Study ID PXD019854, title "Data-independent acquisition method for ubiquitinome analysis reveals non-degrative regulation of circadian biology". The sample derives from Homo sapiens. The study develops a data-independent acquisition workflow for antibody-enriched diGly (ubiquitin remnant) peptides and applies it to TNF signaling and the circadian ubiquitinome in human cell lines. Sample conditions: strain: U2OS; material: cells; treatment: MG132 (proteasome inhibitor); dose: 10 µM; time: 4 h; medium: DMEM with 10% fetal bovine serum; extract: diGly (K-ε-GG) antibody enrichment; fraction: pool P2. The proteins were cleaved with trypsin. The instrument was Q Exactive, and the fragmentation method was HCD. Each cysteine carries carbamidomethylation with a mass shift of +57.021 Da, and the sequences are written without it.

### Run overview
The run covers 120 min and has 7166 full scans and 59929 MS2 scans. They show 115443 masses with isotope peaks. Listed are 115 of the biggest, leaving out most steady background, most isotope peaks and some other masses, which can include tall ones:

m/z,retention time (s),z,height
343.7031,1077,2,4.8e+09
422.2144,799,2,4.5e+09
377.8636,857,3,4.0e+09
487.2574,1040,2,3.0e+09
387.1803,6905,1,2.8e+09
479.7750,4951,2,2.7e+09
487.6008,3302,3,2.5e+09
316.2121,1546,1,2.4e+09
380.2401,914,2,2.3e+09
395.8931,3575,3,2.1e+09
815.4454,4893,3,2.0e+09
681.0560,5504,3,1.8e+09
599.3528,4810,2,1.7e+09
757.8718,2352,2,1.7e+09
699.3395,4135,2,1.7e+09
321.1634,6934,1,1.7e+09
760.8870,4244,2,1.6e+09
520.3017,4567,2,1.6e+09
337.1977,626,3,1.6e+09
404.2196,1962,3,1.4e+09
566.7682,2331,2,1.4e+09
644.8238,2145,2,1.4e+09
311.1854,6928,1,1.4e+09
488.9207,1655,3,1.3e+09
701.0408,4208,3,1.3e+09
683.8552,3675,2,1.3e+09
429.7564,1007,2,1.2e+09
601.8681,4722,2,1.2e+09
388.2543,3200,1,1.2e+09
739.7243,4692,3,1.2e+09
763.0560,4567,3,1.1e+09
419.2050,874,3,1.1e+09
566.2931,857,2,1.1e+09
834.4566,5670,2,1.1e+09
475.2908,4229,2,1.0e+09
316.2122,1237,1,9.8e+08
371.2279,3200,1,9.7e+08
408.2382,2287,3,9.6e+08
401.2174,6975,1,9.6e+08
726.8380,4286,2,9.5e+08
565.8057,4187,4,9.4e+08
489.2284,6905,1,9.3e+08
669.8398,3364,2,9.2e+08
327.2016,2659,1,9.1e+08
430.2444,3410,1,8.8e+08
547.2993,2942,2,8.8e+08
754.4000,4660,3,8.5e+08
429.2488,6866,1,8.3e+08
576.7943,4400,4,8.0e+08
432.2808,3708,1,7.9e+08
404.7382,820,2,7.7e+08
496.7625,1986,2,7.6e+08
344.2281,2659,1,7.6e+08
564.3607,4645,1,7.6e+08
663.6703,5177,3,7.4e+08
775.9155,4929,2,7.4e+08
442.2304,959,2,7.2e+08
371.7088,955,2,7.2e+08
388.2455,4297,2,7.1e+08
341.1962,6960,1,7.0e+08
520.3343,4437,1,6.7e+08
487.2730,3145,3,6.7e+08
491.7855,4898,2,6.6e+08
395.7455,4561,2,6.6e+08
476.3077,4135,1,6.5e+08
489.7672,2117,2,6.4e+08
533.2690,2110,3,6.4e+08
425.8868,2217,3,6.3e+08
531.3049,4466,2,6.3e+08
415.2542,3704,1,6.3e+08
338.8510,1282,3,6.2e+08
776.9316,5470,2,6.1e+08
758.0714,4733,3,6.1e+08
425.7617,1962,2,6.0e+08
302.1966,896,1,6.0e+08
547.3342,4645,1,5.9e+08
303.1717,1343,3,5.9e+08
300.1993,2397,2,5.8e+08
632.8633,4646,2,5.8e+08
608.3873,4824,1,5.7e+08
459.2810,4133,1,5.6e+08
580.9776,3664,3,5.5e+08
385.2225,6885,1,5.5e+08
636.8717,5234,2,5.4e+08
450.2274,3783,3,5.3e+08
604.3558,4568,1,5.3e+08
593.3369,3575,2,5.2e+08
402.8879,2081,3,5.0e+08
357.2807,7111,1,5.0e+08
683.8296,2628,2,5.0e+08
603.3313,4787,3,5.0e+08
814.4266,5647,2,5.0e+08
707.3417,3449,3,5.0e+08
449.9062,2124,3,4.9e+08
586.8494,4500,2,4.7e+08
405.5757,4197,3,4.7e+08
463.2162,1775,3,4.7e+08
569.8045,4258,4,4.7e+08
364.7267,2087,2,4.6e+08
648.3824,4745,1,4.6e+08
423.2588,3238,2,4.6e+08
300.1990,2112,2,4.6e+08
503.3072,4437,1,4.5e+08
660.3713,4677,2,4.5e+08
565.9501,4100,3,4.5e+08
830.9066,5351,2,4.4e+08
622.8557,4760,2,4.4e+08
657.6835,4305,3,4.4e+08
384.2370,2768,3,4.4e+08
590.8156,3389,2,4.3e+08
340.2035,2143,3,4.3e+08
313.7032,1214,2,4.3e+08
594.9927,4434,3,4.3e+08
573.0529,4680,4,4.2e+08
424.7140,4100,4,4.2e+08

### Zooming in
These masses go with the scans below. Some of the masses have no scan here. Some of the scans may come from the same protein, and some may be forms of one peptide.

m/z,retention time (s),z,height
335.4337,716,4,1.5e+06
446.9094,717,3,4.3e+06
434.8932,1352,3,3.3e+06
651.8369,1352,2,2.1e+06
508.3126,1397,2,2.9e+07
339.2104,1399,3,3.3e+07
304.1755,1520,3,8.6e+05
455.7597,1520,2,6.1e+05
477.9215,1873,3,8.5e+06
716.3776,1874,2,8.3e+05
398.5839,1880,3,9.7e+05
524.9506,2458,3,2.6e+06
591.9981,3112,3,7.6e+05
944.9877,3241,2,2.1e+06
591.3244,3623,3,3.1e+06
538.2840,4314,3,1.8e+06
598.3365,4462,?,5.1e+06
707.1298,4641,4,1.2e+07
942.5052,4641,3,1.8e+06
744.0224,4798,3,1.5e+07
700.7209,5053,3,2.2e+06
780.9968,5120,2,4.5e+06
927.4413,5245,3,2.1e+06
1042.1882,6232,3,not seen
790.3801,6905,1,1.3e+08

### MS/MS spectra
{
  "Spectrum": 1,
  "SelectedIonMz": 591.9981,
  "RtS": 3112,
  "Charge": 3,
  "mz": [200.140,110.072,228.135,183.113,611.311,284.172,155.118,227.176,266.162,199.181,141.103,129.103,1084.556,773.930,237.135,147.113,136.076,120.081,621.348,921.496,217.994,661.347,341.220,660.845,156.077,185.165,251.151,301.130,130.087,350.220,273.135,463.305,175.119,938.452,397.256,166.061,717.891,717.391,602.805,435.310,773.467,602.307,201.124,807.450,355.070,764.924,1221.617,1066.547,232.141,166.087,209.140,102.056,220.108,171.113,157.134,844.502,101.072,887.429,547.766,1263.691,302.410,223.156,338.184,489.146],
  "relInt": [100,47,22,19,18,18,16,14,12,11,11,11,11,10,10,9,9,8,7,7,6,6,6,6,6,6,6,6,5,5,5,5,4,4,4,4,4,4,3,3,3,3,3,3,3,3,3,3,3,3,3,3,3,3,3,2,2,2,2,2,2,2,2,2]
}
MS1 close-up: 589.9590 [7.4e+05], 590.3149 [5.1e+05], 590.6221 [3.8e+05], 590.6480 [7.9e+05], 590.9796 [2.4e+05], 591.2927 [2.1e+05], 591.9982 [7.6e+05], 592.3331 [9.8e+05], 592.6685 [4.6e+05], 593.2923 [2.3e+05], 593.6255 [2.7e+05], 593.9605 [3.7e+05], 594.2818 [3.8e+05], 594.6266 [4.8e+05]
Top hit: NILLVHYNSVSHLHK
Confidence: confident, 99%
Peak identities: 200.140 = a2; 110.072 = imm. H; 228.135 = b2; 611.311 = y10++; 284.172 = y2; 227.176 = int(IL); 266.162 = y2-H2O; 199.181 = int(IL-CO); 129.103 = y1-H2O; 1084.556 = y9; 773.930 = y13++; 237.135 = int(VH); 147.113 = y1; 136.076 = imm. Y; 621.348 = y5; 921.496 = y8; 661.347 = y11++ isotope; 341.220 = b3; 660.845 = y11++; 251.151 = int(HL); 301.130 = int(HY); 130.087 = y1-NH3; 350.220 = int(LVH); 273.135 = int(HY-CO); 463.305 = int(LLVH); 397.256 = y3; 717.891 = y12++ isotope; 717.391 = y12++; 602.805 = y10-H2O++ isotope; 602.307 = y10-H2O++; 807.450 = y7; 764.924 = y13-H2O++; 1221.617 = y10; 1066.547 = y9-H2O; 209.140 = int(VH-CO); 223.156 = int(HL-CO); 338.184 = int(SHL)

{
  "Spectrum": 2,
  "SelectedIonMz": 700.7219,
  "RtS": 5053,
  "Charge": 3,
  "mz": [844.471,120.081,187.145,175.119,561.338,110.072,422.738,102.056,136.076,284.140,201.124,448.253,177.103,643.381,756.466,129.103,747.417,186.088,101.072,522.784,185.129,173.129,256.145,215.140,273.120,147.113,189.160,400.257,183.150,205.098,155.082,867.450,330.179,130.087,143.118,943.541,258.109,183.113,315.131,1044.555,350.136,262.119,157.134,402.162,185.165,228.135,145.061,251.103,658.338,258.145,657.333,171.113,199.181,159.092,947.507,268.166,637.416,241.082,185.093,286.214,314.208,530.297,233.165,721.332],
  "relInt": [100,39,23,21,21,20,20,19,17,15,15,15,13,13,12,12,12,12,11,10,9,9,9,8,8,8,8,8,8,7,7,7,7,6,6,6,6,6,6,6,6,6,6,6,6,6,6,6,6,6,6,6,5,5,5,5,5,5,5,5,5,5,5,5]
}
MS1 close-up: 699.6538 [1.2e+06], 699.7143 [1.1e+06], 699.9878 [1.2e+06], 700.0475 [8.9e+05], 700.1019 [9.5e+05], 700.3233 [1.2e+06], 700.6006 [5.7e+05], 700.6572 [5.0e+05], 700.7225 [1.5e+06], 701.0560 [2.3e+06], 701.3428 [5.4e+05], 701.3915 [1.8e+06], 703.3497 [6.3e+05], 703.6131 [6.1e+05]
Top hit: SK[GG]SLLLSGQEVPWLSSVR
Confidence: confident, 99%
Peak identities: 844.471 = y7; 175.119 = y1; 561.338 = y5; 422.738 = y7++; 102.056 = imm. E; 448.253 = y4; 643.381 = b5; 756.466 = b6; 747.417 = y6; 101.072 = imm. Q; 273.120 = int(SGQ); 330.179 = b2; 943.541 = y8; 315.131 = int(GQE); 402.162 = int(SGQE); 258.145 = int(LSG); 159.092 = imm. W; 314.208 = int(SLL); 530.297 = b4

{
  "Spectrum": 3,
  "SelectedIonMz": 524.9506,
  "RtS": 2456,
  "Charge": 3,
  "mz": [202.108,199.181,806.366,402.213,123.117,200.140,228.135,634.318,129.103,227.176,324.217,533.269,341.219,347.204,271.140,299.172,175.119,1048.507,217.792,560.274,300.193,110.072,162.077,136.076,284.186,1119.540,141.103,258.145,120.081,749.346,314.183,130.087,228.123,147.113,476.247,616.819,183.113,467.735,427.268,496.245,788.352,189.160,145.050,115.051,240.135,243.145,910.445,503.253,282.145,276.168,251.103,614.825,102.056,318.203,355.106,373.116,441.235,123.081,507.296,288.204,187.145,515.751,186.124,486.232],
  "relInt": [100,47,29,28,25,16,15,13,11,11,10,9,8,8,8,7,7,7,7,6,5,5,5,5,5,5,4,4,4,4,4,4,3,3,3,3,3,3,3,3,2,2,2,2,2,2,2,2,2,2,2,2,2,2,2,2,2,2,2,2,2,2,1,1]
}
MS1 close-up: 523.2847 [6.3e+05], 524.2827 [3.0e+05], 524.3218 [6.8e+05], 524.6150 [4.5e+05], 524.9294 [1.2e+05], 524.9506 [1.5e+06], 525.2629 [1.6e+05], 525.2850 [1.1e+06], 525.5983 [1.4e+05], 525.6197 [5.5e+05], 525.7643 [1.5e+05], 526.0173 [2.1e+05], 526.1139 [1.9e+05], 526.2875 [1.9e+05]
Top hit: LINLAK[GG]GDTGEATR
Confidence: confident, 99%
Peak identities: 199.181 = a2; 806.366 = y8; 634.318 = y6; 227.176 = b2; 533.269 = y5; 341.219 = b3; 347.204 = y3; 299.172 = int(NLA); 175.119 = y1; 1048.507 = y9; 560.274 = y10++; 1119.540 = y10; 749.346 = y7; 476.247 = y4; 616.819 = y11++; 427.268 = int(LAK[GG]); 788.352 = y8-H2O; 276.168 = y2; 102.056 = imm. E; 515.751 = y9-H2O++; 486.232 = int(AK[GG]GD)

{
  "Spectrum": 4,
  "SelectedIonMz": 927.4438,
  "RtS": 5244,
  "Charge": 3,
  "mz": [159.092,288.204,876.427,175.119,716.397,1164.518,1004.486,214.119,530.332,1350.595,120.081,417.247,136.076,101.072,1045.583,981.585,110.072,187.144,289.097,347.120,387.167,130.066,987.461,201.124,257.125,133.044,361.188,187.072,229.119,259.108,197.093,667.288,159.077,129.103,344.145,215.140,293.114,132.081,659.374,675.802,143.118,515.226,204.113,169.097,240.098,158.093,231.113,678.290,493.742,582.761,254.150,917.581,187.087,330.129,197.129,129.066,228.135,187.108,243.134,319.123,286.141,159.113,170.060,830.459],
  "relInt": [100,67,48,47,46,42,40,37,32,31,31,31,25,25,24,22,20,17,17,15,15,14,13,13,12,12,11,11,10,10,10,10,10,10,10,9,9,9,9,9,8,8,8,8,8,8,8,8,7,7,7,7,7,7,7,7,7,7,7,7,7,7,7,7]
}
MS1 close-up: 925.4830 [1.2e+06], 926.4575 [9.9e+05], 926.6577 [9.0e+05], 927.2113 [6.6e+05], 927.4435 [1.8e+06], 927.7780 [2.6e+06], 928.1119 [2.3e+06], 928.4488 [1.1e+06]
Top hit: VNFK[GG]QVDDLASVWCQCGELELR
Confidence: confident, 99%
Peak identities: 159.092 = imm. W; 288.204 = y2; 876.427 = y7; 175.119 = y1; 716.397 = y6; 1164.518 = y9; 1004.486 = y8; 214.119 = b2; 530.332 = y4; 1350.595 = y10; 120.081 = imm. F; 417.247 = y3; 101.072 = imm. Q; 289.097 = int(CQ); 347.120 = int(WC); 987.461 = y8-NH3; 201.124 = int(DL-CO); 133.044 = imm. C(cam); 361.188 = b3; 187.072 = int(GE); 229.119 = int(DL); 197.093 = b2-NH3; 667.288 = y10-NH3++; 159.077 = int(AS); 344.145 = int(DDL); 215.140 = int(EL-CO); 659.374 = y5; 675.802 = y10++; 169.097 = int(SV-H2O); 158.093 = y1-NH3; 493.742 = y8-H2O++; 582.761 = y9++; 330.129 = int(VDD); 228.135 = int(QV); 187.108 = int(SV); 243.134 = int(EL); 319.123 = int(WC-CO); 159.113 = int(SV-CO); 830.459 = b6

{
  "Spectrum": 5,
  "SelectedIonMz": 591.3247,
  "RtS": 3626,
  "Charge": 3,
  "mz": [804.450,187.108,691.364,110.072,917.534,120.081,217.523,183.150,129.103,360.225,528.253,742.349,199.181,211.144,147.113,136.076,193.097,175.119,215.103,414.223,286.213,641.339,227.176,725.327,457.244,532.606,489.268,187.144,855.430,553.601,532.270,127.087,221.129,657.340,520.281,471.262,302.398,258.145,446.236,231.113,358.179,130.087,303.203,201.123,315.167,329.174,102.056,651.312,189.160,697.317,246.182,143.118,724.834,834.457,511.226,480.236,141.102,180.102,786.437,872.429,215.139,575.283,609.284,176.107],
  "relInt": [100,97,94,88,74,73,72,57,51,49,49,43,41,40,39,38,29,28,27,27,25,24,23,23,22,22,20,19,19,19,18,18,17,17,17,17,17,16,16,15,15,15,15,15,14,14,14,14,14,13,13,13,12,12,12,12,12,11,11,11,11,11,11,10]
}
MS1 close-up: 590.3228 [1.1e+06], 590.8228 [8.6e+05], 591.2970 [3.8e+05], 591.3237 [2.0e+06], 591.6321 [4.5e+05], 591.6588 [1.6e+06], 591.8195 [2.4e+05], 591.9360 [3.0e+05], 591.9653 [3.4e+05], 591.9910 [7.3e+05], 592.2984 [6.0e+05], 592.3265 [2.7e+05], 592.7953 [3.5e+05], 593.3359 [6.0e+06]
Top hit: DVK[GG]GNNILLTTEGGVK
Confidence: confident, 99%
Peak identities: 804.450 = y8; 187.108 = a2; 691.364 = y7; 917.534 = y9; 129.103 = y1-H2O; 360.225 = y4; 528.253 = int(K[GG]GNN); 742.349 = b6; 147.113 = y1; 215.103 = b2; 725.327 = b6-NH3; 457.244 = b3; 489.268 = y5; 855.430 = b7; 471.262 = y5-H2O; 130.087 = y1-NH3; 303.203 = y3; 102.056 = imm. E; 246.182 = y2; 786.437 = y8-H2O

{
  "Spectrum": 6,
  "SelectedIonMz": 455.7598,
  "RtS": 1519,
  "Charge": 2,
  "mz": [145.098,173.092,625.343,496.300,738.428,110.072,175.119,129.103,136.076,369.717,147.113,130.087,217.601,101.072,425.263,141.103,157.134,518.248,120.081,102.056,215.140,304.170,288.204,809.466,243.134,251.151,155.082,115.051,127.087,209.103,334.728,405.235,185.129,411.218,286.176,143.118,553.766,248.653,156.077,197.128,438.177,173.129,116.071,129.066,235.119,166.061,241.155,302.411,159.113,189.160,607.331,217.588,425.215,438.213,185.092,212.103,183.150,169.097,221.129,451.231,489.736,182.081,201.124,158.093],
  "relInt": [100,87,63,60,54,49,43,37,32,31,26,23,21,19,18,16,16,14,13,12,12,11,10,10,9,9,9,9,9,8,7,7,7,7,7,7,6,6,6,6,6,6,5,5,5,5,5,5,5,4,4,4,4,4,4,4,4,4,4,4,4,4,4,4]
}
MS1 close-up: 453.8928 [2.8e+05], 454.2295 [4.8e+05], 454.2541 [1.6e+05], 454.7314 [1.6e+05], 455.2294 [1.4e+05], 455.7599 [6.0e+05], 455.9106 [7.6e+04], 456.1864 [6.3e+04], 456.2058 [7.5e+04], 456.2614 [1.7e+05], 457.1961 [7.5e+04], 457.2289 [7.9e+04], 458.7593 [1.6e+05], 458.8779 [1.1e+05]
Top hit: TALEAHIR
Confidence: confident, 99%
Peak identities: 145.098 = a2; 173.092 = b2; 625.343 = y5; 496.300 = y4; 738.428 = y6; 110.072 = imm. H; 175.119 = y1; 369.717 = y6++; 425.263 = y3; 157.134 = int(AL-CO); 102.056 = imm. E; 215.140 = int(LE-CO); 304.170 = y5-H2O++; 288.204 = y2; 809.466 = y7; 243.134 = int(LE); 251.151 = int(HI); 155.082 = b2-H2O; 209.103 = int(AH); 405.235 = y7++; 185.129 = int(AL); 286.176 = b3; 248.653 = y4++; 607.331 = y5-H2O; 451.231 = int(LEAH); 158.093 = y1-NH3

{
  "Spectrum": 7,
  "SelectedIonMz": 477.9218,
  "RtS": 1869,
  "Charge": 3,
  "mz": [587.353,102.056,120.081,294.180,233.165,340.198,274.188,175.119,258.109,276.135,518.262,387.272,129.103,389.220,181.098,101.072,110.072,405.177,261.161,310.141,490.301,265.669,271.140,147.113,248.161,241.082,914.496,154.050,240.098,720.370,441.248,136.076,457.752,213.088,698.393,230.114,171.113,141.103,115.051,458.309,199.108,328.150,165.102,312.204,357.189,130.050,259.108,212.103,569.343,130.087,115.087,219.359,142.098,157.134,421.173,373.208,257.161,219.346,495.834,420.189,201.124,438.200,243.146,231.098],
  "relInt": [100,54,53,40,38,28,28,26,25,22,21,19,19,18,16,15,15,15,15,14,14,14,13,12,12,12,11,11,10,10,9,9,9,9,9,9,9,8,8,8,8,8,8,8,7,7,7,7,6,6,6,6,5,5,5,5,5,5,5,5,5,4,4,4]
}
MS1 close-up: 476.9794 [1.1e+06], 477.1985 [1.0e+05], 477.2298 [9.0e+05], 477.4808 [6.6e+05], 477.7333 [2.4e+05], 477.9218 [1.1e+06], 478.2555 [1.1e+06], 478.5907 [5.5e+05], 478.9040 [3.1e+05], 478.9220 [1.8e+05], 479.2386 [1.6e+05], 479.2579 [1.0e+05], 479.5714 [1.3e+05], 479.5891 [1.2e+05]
Top hit: IFQEPTEPK[GG]TK
Confidence: confident, 99%
Peak identities: 587.353 = y4; 102.056 = imm. E; 120.081 = imm. F; 294.180 = y4++; 233.165 = a2; 518.262 = b4; 129.103 = y1-H2O; 389.220 = b3; 101.072 = imm. Q; 405.177 = int(FQE); 261.161 = b2; 310.141 = int(EPT-H2O); 490.301 = y3; 147.113 = y1; 248.161 = y2; 914.496 = y7; 441.248 = int(PK[GG]T); 457.752 = y7++; 328.150 = int(EPT); 569.343 = y4-H2O; 130.087 = y1-NH3

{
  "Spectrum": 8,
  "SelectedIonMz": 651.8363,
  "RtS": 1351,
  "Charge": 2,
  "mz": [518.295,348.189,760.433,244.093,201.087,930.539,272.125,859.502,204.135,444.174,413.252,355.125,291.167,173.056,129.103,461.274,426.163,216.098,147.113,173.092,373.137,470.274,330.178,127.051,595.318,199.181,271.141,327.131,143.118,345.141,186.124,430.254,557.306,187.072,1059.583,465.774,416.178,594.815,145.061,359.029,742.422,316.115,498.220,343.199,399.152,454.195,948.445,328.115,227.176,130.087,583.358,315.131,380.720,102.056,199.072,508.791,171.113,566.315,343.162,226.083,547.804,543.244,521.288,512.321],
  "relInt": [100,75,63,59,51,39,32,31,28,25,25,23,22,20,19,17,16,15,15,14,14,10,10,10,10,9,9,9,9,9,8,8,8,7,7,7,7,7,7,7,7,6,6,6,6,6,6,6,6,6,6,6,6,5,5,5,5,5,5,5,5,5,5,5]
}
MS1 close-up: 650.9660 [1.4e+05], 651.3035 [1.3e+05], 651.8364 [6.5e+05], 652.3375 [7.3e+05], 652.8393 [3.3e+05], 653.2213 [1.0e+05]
Top hit: GDAEAVK[GG]GIGSGK
Confidence: confident, 99%
Peak identities: 518.295 = y6; 348.189 = y4; 760.433 = y7; 244.093 = b3; 201.087 = int(AE); 930.539 = y9; 272.125 = int(AEA); 859.502 = y8; 204.135 = y2; 444.174 = b5; 413.252 = int(AVK[GG]); 355.125 = b4-H2O; 291.167 = y3; 173.056 = b2; 129.103 = y1-H2O; 461.274 = y5; 426.163 = b5-H2O; 216.098 = a3; 147.113 = y1; 173.092 = int(AE-CO); 373.137 = b4; 470.274 = int(AVK[GG]G); 330.178 = y4-H2O; 143.118 = int(AV-CO); 345.141 = a4; 186.124 = y2-H2O; 430.254 = y8++; 557.306 = y11-NH3++; 187.072 = int(DA); 1059.583 = y10; 465.774 = y9++; 416.178 = a5; 145.061 = a2; 742.422 = y7-H2O; 316.115 = int(DAE); 130.087 = y1-NH3; 380.720 = y7++; 102.056 = imm. E; 171.113 = int(AV); 226.083 = b3-H2O; 543.244 = b6; 521.288 = y10-H2O++; 512.321 = int(VK[GG]GI)

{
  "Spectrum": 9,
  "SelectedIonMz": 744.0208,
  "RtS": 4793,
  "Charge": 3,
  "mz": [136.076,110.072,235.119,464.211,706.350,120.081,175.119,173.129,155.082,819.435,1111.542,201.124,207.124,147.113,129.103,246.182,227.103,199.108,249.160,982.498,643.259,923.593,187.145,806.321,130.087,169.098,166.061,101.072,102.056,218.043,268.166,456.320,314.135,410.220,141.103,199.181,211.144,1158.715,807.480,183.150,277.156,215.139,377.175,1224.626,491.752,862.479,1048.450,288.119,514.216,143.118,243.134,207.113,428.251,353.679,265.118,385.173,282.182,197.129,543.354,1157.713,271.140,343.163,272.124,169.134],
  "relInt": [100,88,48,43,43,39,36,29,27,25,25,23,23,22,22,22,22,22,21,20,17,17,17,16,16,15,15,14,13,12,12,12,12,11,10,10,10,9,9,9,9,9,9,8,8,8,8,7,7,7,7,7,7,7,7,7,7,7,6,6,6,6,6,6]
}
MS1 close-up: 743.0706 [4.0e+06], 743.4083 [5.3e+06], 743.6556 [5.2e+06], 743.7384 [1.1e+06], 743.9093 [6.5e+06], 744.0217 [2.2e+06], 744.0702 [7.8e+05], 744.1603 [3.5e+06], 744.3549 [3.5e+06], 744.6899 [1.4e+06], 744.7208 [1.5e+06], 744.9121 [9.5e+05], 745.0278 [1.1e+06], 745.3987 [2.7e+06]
Top hit: LSPESAEEYIEYLK[GG]SSDR
Confidence: confident, 99%
Peak identities: 136.076 = imm. Y; 464.211 = y4; 706.350 = y5; 175.119 = y1; 173.129 = a2; 819.435 = y6; 1111.542 = y8; 201.124 = b2; 982.498 = y7; 643.259 = int(PESAEE); 102.056 = imm. E; 314.135 = int(SPE); 410.220 = y6++; 377.175 = y3; 1224.626 = y9; 491.752 = y7++; 288.119 = int(ESA); 514.216 = int(PESAE); 353.679 = y5++; 385.173 = int(PESA)
Probable co-eluting peptide: FSPHM[Oxidation]VAPAHPGLPTSGIPHPAIVSPIVK [z=4] - 147.113 = y1; 246.182 = y2; 456.320 = y4; 543.354 = y5; 923.593 = y9; 1157.713 = y11

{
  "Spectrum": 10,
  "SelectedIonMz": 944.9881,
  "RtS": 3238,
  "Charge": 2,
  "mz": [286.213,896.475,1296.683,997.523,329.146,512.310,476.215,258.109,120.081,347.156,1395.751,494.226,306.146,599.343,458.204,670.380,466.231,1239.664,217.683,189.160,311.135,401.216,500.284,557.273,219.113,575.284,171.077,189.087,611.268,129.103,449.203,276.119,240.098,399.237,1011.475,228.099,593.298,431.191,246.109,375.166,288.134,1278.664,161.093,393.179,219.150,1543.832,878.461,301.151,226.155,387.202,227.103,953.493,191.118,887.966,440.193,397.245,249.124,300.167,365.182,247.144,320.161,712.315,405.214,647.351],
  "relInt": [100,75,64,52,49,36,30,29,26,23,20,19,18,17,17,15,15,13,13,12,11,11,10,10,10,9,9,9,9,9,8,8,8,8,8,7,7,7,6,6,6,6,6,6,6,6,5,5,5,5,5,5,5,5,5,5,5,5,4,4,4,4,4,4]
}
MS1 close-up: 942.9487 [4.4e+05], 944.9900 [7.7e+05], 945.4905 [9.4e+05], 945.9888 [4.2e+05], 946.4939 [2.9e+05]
Top hit: no confident match

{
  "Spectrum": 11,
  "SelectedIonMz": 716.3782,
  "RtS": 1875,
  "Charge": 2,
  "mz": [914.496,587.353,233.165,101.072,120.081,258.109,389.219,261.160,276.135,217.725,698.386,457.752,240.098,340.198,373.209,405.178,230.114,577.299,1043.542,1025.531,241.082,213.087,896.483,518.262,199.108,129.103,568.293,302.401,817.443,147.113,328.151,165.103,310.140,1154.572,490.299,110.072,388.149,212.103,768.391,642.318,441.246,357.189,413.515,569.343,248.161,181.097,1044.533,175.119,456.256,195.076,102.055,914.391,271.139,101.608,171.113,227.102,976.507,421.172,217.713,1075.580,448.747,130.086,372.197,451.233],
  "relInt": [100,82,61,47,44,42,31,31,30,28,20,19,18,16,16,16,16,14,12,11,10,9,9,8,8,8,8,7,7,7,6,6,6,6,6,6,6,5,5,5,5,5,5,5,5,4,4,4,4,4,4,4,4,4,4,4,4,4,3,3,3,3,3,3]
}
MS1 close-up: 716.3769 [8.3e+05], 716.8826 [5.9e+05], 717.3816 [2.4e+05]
Same neutral mass as scan 7, in a different charge state and at about the same time. Recurring here: that scan's b3, b4, y1, y2, y3, y4, y7 and y7++.
Top hit: IFQEPTEPK[GG]TK
Confidence: confident, 99%
Peak identities: 914.496 = y7; 587.353 = y4; 233.165 = a2; 101.072 = imm. Q; 120.081 = imm. F; 258.109 = int(QE); 389.219 = b3; 261.160 = b2; 276.135 = int(FQ); 698.386 = y5-H2O; 457.752 = y7++; 240.098 = int(QE-H2O); 340.198 = int(PK[GG]); 405.178 = int(FQE); 230.114 = int(QE-CO); 577.299 = y9-H2O++; 1043.542 = y8; 1025.531 = y8-H2O; 896.483 = y7-H2O; 518.262 = b4; 199.108 = int(PT); 129.103 = y1-H2O; 817.443 = y6; 147.113 = y1; 328.151 = int(EPT); 310.140 = int(EPT-H2O); 1154.572 = y9-NH3; 490.299 = y3; 768.391 = int(PTEPK[GG]T); 441.246 = int(PK[GG]T); 569.343 = y4-H2O; 248.161 = y2; 181.097 = int(PT-H2O); 102.055 = imm. E; 171.113 = int(PT-CO); 227.102 = int(EP); 448.747 = y7-H2O++; 130.086 = y1-NH3; 372.197 = b3-NH3

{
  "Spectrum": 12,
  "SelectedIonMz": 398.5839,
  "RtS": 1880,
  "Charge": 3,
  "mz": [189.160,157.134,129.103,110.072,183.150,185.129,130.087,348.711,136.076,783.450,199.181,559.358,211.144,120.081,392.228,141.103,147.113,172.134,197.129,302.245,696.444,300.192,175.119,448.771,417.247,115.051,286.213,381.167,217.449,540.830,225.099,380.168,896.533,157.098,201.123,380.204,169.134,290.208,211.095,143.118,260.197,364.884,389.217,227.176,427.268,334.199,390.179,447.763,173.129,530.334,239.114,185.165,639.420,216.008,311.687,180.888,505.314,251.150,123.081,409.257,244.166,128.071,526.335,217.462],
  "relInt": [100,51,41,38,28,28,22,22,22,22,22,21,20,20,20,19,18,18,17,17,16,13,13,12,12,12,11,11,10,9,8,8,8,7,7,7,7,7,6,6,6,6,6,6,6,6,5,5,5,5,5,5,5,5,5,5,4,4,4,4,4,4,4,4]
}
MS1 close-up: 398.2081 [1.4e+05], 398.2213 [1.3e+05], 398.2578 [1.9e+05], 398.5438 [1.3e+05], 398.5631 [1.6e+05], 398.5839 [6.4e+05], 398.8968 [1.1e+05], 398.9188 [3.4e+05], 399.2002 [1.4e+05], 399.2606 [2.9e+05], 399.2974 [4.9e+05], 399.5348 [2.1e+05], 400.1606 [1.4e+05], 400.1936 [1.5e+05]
Top hit: IAIISHGK[GG]LK
Confidence: confident, 99%
Peak identities: 157.134 = a2; 129.103 = y1-H2O; 110.072 = imm. H; 185.129 = b2; 130.087 = y1-NH3; 348.711 = y5++; 783.450 = y6; 559.358 = y4; 392.228 = y6++; 147.113 = y1; 448.771 = y7++; 540.830 = y9++; 896.533 = y7; 260.197 = y2; 505.314 = y8++

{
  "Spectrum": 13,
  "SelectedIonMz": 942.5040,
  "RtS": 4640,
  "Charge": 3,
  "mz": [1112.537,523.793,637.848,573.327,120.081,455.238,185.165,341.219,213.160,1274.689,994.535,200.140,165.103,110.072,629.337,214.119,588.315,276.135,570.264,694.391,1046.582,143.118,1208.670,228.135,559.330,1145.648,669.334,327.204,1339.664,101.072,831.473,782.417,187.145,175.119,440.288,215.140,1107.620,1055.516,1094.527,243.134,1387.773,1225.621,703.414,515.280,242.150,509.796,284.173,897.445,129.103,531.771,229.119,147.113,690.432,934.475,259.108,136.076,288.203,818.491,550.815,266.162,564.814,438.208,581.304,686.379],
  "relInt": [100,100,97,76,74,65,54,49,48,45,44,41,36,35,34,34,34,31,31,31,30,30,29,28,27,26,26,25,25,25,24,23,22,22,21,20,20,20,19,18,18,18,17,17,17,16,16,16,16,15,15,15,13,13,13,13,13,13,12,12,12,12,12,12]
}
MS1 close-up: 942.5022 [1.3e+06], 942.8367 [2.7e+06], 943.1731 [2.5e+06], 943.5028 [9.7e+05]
Top hit: VLQVLHQNNVELVNIGGTDIVDGNHK
Confidence: confident, 99%
Peak identities: 1112.537 = y11; 523.793 = b9++; 637.848 = b11++; 573.327 = b10++; 455.238 = y4; 185.165 = a2; 341.219 = b3; 213.160 = b2; 1274.689 = b11; 200.140 = int(QV-CO); 110.072 = imm. H; 629.337 = b11-NH3++; 214.119 = int(NV); 570.264 = y5; 694.391 = b12++; 1046.582 = b9; 228.135 = int(QV); 1145.648 = b10; 669.334 = y6; 327.204 = int(LVN); 1339.664 = y13; 101.072 = imm. Q; 782.417 = y7; 440.288 = b4; 215.140 = int(EL-CO); 1055.516 = y10; 1094.527 = y11-H2O; 243.134 = int(EL); 1387.773 = b12; 1225.621 = y12; 515.280 = b9-NH3++; 242.150 = int(LQ); 284.173 = y2; 897.445 = y8; 129.103 = y1-H2O; 229.119 = int(VE); 147.113 = y1; 690.432 = b6; 818.491 = b7; 266.162 = y2-H2O; 564.814 = b10-NH3++; 438.208 = y4-NH3

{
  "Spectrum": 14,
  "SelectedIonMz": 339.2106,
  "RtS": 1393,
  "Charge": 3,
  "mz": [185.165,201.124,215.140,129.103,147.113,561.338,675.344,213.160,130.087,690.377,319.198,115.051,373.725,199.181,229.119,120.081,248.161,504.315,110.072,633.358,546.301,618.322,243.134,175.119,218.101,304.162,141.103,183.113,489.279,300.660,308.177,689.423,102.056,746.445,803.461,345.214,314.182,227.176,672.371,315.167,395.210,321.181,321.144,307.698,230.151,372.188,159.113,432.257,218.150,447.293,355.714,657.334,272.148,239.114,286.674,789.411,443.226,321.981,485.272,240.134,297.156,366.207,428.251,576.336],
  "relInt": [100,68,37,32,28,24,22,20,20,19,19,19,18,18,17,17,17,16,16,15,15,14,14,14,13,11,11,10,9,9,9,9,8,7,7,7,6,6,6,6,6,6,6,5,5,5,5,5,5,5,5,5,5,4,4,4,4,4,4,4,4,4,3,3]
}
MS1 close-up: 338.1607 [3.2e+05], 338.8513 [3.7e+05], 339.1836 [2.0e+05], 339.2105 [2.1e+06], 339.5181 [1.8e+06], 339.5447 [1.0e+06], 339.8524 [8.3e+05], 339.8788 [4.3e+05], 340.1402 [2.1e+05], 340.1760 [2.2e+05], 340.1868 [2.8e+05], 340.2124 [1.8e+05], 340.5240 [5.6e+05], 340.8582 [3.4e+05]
Top hit: VILEK[GG]ATK
Confidence: confident, 99%
Peak identities: 185.165 = a2; 129.103 = y1-H2O; 147.113 = y1; 561.338 = y4; 213.160 = b2; 130.087 = y1-NH3; 690.377 = y5; 319.198 = y3; 248.161 = y2; 102.056 = imm. E; 803.461 = y6; 672.371 = y5-H2O; 230.151 = y2-H2O; 443.226 = int(EK[GG]A); 485.272 = int(LEK[GG])

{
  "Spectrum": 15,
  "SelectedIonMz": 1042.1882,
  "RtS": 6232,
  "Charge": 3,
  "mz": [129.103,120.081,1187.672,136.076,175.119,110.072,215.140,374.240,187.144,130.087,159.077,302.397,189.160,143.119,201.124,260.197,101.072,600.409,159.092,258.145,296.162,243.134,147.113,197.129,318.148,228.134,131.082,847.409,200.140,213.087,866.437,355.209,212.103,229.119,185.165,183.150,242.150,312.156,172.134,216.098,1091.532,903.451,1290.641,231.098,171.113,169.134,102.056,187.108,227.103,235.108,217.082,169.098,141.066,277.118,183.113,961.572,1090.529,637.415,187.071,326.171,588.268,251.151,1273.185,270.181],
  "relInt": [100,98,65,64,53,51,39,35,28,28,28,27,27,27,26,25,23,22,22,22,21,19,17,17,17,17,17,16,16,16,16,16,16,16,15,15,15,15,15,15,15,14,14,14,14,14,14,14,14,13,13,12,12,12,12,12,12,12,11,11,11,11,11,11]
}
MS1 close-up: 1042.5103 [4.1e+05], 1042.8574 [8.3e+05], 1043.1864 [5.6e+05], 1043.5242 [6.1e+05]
Top hit: not identified

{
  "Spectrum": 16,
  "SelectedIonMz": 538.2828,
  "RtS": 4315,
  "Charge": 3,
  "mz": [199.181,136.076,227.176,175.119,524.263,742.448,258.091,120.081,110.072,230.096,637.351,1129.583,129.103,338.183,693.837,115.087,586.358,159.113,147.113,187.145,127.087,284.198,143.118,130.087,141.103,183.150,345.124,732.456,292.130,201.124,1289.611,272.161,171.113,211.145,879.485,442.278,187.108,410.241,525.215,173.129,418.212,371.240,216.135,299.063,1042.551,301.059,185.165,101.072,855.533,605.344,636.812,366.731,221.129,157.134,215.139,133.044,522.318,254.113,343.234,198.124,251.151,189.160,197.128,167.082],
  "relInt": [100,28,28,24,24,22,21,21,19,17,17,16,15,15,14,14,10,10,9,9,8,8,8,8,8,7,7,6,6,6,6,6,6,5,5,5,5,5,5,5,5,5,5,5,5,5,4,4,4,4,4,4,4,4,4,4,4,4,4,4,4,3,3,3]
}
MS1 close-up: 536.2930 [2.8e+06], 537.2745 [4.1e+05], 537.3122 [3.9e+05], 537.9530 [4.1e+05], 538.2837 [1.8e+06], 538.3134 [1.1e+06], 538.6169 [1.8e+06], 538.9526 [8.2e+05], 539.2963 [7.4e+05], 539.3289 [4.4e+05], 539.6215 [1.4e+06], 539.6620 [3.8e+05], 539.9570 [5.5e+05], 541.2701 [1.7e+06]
Top hit: LLPCSYK[GG]LWYR
Confidence: confident, 99%
Peak identities: 199.181 = a2; 136.076 = imm. Y; 227.176 = b2; 175.119 = y1; 524.263 = y3; 258.091 = int(PC); 230.096 = int(PC-CO); 637.351 = y4; 1129.583 = y7; 338.183 = y2; 693.837 = y9++; 183.150 = int(LP-CO); 345.124 = int(PCS); 1289.611 = y8; 211.145 = int(LP); 879.485 = y5; 1042.551 = y6; 133.044 = imm. C(cam)

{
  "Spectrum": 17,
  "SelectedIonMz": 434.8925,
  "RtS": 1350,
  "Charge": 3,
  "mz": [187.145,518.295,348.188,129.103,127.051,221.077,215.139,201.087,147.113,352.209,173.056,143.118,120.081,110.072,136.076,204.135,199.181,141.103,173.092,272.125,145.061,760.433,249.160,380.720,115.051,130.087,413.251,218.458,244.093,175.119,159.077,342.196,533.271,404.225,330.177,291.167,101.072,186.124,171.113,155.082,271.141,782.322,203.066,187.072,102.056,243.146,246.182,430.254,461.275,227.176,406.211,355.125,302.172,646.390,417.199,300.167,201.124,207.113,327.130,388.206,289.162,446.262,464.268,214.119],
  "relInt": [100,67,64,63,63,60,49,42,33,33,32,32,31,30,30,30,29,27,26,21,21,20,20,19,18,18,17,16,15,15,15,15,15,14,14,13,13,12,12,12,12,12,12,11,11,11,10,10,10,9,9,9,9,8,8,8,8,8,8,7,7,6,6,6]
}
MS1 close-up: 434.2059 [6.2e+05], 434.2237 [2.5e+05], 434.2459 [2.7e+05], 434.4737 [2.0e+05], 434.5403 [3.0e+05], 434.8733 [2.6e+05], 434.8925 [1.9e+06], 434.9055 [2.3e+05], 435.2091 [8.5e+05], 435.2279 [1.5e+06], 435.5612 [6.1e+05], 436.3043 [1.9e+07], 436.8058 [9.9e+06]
Same neutral mass as scan 8, at another charge and at about the same time. The peaks in common include that scan's y2, y3, y4, y5, y6, y7, y7++ and y8++.
Top hit: GDAEAVK[GG]GIGSGK
Confidence: confident, 99%
Peak identities: 518.295 = y6; 348.188 = y4; 129.103 = y1-H2O; 147.113 = y1; 173.056 = b2; 204.135 = y2; 272.125 = int(AEA); 145.061 = a2; 760.433 = y7; 380.720 = y7++; 130.087 = y1-NH3; 413.251 = int(AVK[GG]); 244.093 = b3; 330.177 = y4-H2O; 291.167 = y3; 186.124 = y2-H2O; 102.056 = imm. E; 430.254 = y8++; 461.275 = y5; 355.125 = b4-H2O

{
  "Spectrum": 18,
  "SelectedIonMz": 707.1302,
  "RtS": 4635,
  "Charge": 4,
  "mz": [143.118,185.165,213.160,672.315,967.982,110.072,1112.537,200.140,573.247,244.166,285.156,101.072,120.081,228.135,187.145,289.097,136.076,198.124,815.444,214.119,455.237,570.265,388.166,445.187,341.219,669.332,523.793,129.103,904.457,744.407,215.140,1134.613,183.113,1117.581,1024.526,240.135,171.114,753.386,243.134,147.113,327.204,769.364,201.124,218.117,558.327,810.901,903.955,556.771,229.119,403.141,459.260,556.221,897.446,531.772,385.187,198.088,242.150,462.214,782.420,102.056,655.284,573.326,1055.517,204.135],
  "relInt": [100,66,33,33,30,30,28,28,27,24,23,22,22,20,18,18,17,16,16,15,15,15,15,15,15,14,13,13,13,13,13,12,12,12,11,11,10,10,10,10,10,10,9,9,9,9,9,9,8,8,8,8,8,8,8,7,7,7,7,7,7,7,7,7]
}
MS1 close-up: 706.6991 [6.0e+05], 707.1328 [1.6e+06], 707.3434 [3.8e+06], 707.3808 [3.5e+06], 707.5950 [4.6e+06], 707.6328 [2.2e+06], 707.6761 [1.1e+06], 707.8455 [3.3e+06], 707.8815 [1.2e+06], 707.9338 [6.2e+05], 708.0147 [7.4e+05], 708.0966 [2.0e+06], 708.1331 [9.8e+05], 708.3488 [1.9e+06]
The same neutral mass as scan 13, at another charge and at about the same time. Shared peaks include that scan's y1, y4, y5, y6, y7, y8, y10 and y11.
Top hit: VLQVLHQNNVELVNIGGTDIVDGNHK
Confidence: probable, 90%
Peak identities: 185.165 = a2; 213.160 = b2; 110.072 = imm. H; 1112.537 = y11; 285.156 = int(NIG); 101.072 = imm. Q; 228.135 = int(IGG); 455.237 = y4; 570.265 = y5; 341.219 = b3; 669.332 = y6; 523.793 = b9++; 129.103 = y1-H2O; 147.113 = y1; 327.204 = int(LVN); 556.771 = y11++; 897.446 = y8; 782.420 = y7; 102.056 = imm. E; 573.326 = b10++; 1055.517 = y10

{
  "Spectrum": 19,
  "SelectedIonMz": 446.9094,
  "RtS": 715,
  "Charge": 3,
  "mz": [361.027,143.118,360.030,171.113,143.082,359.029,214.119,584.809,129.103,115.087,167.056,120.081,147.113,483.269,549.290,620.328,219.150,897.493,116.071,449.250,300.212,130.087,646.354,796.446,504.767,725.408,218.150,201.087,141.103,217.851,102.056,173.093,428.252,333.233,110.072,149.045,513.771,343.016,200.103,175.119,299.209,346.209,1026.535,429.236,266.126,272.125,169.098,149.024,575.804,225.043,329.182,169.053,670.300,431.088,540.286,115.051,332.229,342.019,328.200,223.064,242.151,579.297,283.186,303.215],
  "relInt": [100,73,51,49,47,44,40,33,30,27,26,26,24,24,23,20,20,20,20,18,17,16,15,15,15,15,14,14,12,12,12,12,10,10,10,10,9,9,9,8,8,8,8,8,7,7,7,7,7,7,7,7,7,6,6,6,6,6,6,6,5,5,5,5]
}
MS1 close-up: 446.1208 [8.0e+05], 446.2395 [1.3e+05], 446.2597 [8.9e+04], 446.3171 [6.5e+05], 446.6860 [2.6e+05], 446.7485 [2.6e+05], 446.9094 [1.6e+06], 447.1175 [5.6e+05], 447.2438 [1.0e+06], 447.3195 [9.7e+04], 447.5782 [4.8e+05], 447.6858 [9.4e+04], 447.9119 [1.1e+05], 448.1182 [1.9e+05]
Top hit: VAAAETAK[GG]HQAK
Confidence: confident, 99%
Peak identities: 143.118 = a2; 171.113 = b2; 214.119 = int(AAA); 584.809 = y10++; 129.103 = y1-H2O; 147.113 = y1; 483.269 = y4; 549.290 = y9++; 620.328 = y11++; 897.493 = y7; 449.250 = y7++; 130.087 = y1-NH3; 796.446 = y6; 504.767 = y8-H2O++; 725.408 = y5; 218.150 = y2; 102.056 = imm. E; 110.072 = imm. H; 513.771 = y8++; 346.209 = y3; 1026.535 = y8; 272.125 = int(AAE); 575.804 = y10-H2O++; 329.182 = y3-NH3; 540.286 = y9-H2O++; 328.200 = y3-H2O; 242.151 = b3; 579.297 = int(AK[GG]HQ)

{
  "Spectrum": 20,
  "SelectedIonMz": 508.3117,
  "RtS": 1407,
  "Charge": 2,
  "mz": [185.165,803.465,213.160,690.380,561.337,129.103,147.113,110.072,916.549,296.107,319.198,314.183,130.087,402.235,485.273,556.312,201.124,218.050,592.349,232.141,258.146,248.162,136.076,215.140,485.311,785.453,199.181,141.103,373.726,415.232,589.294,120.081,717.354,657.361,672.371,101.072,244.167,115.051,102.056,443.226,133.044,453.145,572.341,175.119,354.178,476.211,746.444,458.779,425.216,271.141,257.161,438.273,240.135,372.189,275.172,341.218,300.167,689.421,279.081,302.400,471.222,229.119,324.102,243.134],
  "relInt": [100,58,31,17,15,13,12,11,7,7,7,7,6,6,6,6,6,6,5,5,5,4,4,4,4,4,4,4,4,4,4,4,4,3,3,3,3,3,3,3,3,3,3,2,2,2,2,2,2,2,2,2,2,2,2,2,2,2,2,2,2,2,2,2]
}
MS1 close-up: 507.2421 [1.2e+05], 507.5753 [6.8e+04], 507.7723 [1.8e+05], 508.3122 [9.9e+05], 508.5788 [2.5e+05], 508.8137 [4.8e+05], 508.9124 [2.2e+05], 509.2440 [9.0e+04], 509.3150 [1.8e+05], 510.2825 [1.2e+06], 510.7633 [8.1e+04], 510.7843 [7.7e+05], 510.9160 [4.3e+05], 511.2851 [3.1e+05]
The same neutral mass as scan 14, at another charge and at about the same time. The peaks in common include that scan's b2, y1, y2, y3, y4, y5 and y6.
Top hit: VILEK[GG]ATK
Confidence: confident, 99%
Peak identities: 185.165 = a2; 803.465 = y6; 213.160 = b2; 690.380 = y5; 561.337 = y4; 129.103 = y1-H2O; 147.113 = y1; 916.549 = y7; 319.198 = y3; 314.183 = int(K[GG]A); 130.087 = y1-NH3; 402.235 = y6++; 485.273 = int(LEK[GG]); 556.312 = int(LEK[GG]A); 248.162 = y2; 215.140 = int(LE-CO); 785.453 = y6-H2O; 415.232 = int(K[GG]AT); 672.371 = y5-H2O; 102.056 = imm. E; 443.226 = int(EK[GG]A); 354.178 = int(EK[GG]-H2O); 458.779 = y7++; 425.216 = int(EK[GG]A-H2O); 372.189 = int(EK[GG]); 243.134 = int(LE)

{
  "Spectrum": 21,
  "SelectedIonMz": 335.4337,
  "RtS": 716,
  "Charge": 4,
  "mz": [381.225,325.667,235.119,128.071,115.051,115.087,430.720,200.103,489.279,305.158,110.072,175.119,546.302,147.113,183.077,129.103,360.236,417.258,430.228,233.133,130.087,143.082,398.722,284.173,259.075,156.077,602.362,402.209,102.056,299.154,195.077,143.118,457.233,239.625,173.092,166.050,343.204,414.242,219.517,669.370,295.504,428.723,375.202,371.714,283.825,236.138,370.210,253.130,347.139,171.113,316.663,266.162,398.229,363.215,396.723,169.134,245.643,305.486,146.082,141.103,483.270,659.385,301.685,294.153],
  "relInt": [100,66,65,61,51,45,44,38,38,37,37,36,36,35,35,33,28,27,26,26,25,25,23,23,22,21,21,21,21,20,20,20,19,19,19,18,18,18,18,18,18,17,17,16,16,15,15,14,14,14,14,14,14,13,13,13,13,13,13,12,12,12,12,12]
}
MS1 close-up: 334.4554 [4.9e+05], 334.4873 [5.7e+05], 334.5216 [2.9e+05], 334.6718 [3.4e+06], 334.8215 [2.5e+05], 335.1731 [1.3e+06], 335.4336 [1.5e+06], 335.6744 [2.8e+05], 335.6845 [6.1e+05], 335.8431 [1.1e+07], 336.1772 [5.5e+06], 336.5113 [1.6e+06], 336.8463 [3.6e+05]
Same neutral mass as scan 19, in a different charge state and at about the same time. Shared peaks include scan 19's b2, y1 and y4.
Top hit: VAAAETAK[GG]HQAK
Confidence: probable, 90%
Peak identities: 110.072 = imm. H; 147.113 = y1; 129.103 = y1-H2O; 130.087 = y1-NH3; 398.722 = y6++; 102.056 = imm. E; 143.118 = a2; 171.113 = b2; 483.270 = y4

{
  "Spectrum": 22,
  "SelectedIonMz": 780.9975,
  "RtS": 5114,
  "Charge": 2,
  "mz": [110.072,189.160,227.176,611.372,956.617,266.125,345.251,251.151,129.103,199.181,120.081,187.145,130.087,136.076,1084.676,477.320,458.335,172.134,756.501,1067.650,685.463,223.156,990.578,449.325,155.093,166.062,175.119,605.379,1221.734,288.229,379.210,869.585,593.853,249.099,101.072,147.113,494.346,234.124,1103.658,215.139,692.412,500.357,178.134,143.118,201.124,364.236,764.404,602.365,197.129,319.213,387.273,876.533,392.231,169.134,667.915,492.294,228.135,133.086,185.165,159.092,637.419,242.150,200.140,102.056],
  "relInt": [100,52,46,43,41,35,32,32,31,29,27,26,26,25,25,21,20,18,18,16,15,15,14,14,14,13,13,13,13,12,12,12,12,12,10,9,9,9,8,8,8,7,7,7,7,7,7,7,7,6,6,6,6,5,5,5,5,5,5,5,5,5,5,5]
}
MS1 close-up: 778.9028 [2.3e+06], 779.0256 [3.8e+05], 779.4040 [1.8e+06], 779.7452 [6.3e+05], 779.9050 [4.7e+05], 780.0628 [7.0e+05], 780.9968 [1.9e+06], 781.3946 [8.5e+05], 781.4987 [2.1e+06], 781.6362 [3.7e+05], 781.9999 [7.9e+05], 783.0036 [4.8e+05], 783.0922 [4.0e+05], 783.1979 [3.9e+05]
Top hit: none found

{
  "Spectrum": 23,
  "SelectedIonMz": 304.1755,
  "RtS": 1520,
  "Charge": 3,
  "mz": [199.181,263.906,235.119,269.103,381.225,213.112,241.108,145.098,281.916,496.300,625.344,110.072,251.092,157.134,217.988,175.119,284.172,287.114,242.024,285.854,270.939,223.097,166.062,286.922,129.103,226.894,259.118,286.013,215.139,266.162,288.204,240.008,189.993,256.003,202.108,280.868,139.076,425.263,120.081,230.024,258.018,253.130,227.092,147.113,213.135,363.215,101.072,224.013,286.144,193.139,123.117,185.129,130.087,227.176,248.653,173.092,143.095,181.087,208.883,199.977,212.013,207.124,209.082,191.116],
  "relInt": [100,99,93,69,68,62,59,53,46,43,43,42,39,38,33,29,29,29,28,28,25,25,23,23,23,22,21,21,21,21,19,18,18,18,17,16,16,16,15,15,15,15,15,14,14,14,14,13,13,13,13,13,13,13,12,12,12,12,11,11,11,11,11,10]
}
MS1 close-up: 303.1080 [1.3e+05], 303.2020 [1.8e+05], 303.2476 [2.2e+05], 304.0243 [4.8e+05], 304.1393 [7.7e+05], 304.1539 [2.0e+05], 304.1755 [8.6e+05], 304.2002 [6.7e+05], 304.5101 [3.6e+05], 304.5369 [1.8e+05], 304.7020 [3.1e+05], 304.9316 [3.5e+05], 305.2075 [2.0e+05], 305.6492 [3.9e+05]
The same neutral mass as scan 6, at another charge and at about the same time. Shared peaks include that scan's b2, y1, y2, y3, y4, y4++ and y5.
Top hit: TALEAHIR
Confidence: confident, 99%
Peak identities: 145.098 = a2; 496.300 = y4; 625.344 = y5; 110.072 = imm. H; 175.119 = y1; 288.204 = y2; 425.263 = y3; 213.135 = y3++; 248.653 = y4++; 173.092 = b2

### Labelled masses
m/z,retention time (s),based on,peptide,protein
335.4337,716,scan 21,VAAAETAK[GG]HQAK,UTRN (or a close relative)
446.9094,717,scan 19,VAAAETAK[GG]HQAK,UTRN (or a close relative)
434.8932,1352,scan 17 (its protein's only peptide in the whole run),GDAEAVK[GG]GIGSGK,LGMN (rests on one peptide)
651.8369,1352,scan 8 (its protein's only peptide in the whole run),GDAEAVK[GG]GIGSGK,LGMN (rests on one peptide)
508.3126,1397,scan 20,VILEK[GG]ATK,XAB2
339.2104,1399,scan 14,VILEK[GG]ATK,XAB2
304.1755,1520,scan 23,TALEAHIR,ZFHX3
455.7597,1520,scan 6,TALEAHIR,ZFHX3
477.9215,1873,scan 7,IFQEPTEPK[GG]TK,RRM2
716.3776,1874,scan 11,IFQEPTEPK[GG]TK,RRM2
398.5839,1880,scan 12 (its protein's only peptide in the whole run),IAIISHGK[GG]LK,ABCA2 (rests on one peptide)
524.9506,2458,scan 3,LINLAK[GG]GDTGEATR,MYO3A
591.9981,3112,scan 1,NILLVHYNSVSHLHK,ZFHX3 (or a close relative)
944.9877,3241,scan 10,unlabelled,-
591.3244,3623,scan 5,DVK[GG]GNNILLTTEGGVK,MYO3A (or a close relative)
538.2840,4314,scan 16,LLPCSYK[GG]LWYR,XAB2
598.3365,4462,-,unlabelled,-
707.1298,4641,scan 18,VLQVLHQNNVELVNIGGTDIVDGNHK,UTRN
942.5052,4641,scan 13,VLQVLHQNNVELVNIGGTDIVDGNHK,UTRN
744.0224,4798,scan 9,LSPESAEEYIEYLK[GG]SSDR,XAB2
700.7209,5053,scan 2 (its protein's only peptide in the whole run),SK[GG]SLLLSGQEVPWLSSVR,MAP3K8 (rests on one peptide)
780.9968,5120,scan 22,unlabelled,-
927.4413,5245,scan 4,VNFK[GG]QVDDLASVWCQCGELELR,XAB2
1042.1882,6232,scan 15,unlabelled,-
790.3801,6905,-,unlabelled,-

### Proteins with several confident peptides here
- Scans 1, 6 and 23: 2 peptides of Zinc finger homeobox protein 3 (ZFHX3, Q15911). These scans cover residues 1558-1572 and 2724-2731 of its 3703 residues. 1 of the peptides could also come from a close relative.
- Scans 3 and 5: 2 peptides of Myosin-IIIa (MYO3A, Q8NEV4). These scans cover residues 150-165 and 900-913 of its 1616 residues. 1 of the peptides could also come from a close relative.
- Scans 4, 9, 14, 16 and 20: 4 peptides of Pre-mRNA-splicing factor SYF1 (XAB2, Q9HCS7). These scans cover residues 63-73, 175-192 and 416-445 of its 855 residues.
- Scans 13, 18, 19 and 21: 2 peptides of Utrophin (UTRN, P46939). These scans cover residues 96-121 and 3058-3069 of its 3433 residues. 1 of the peptides could also come from a close relative.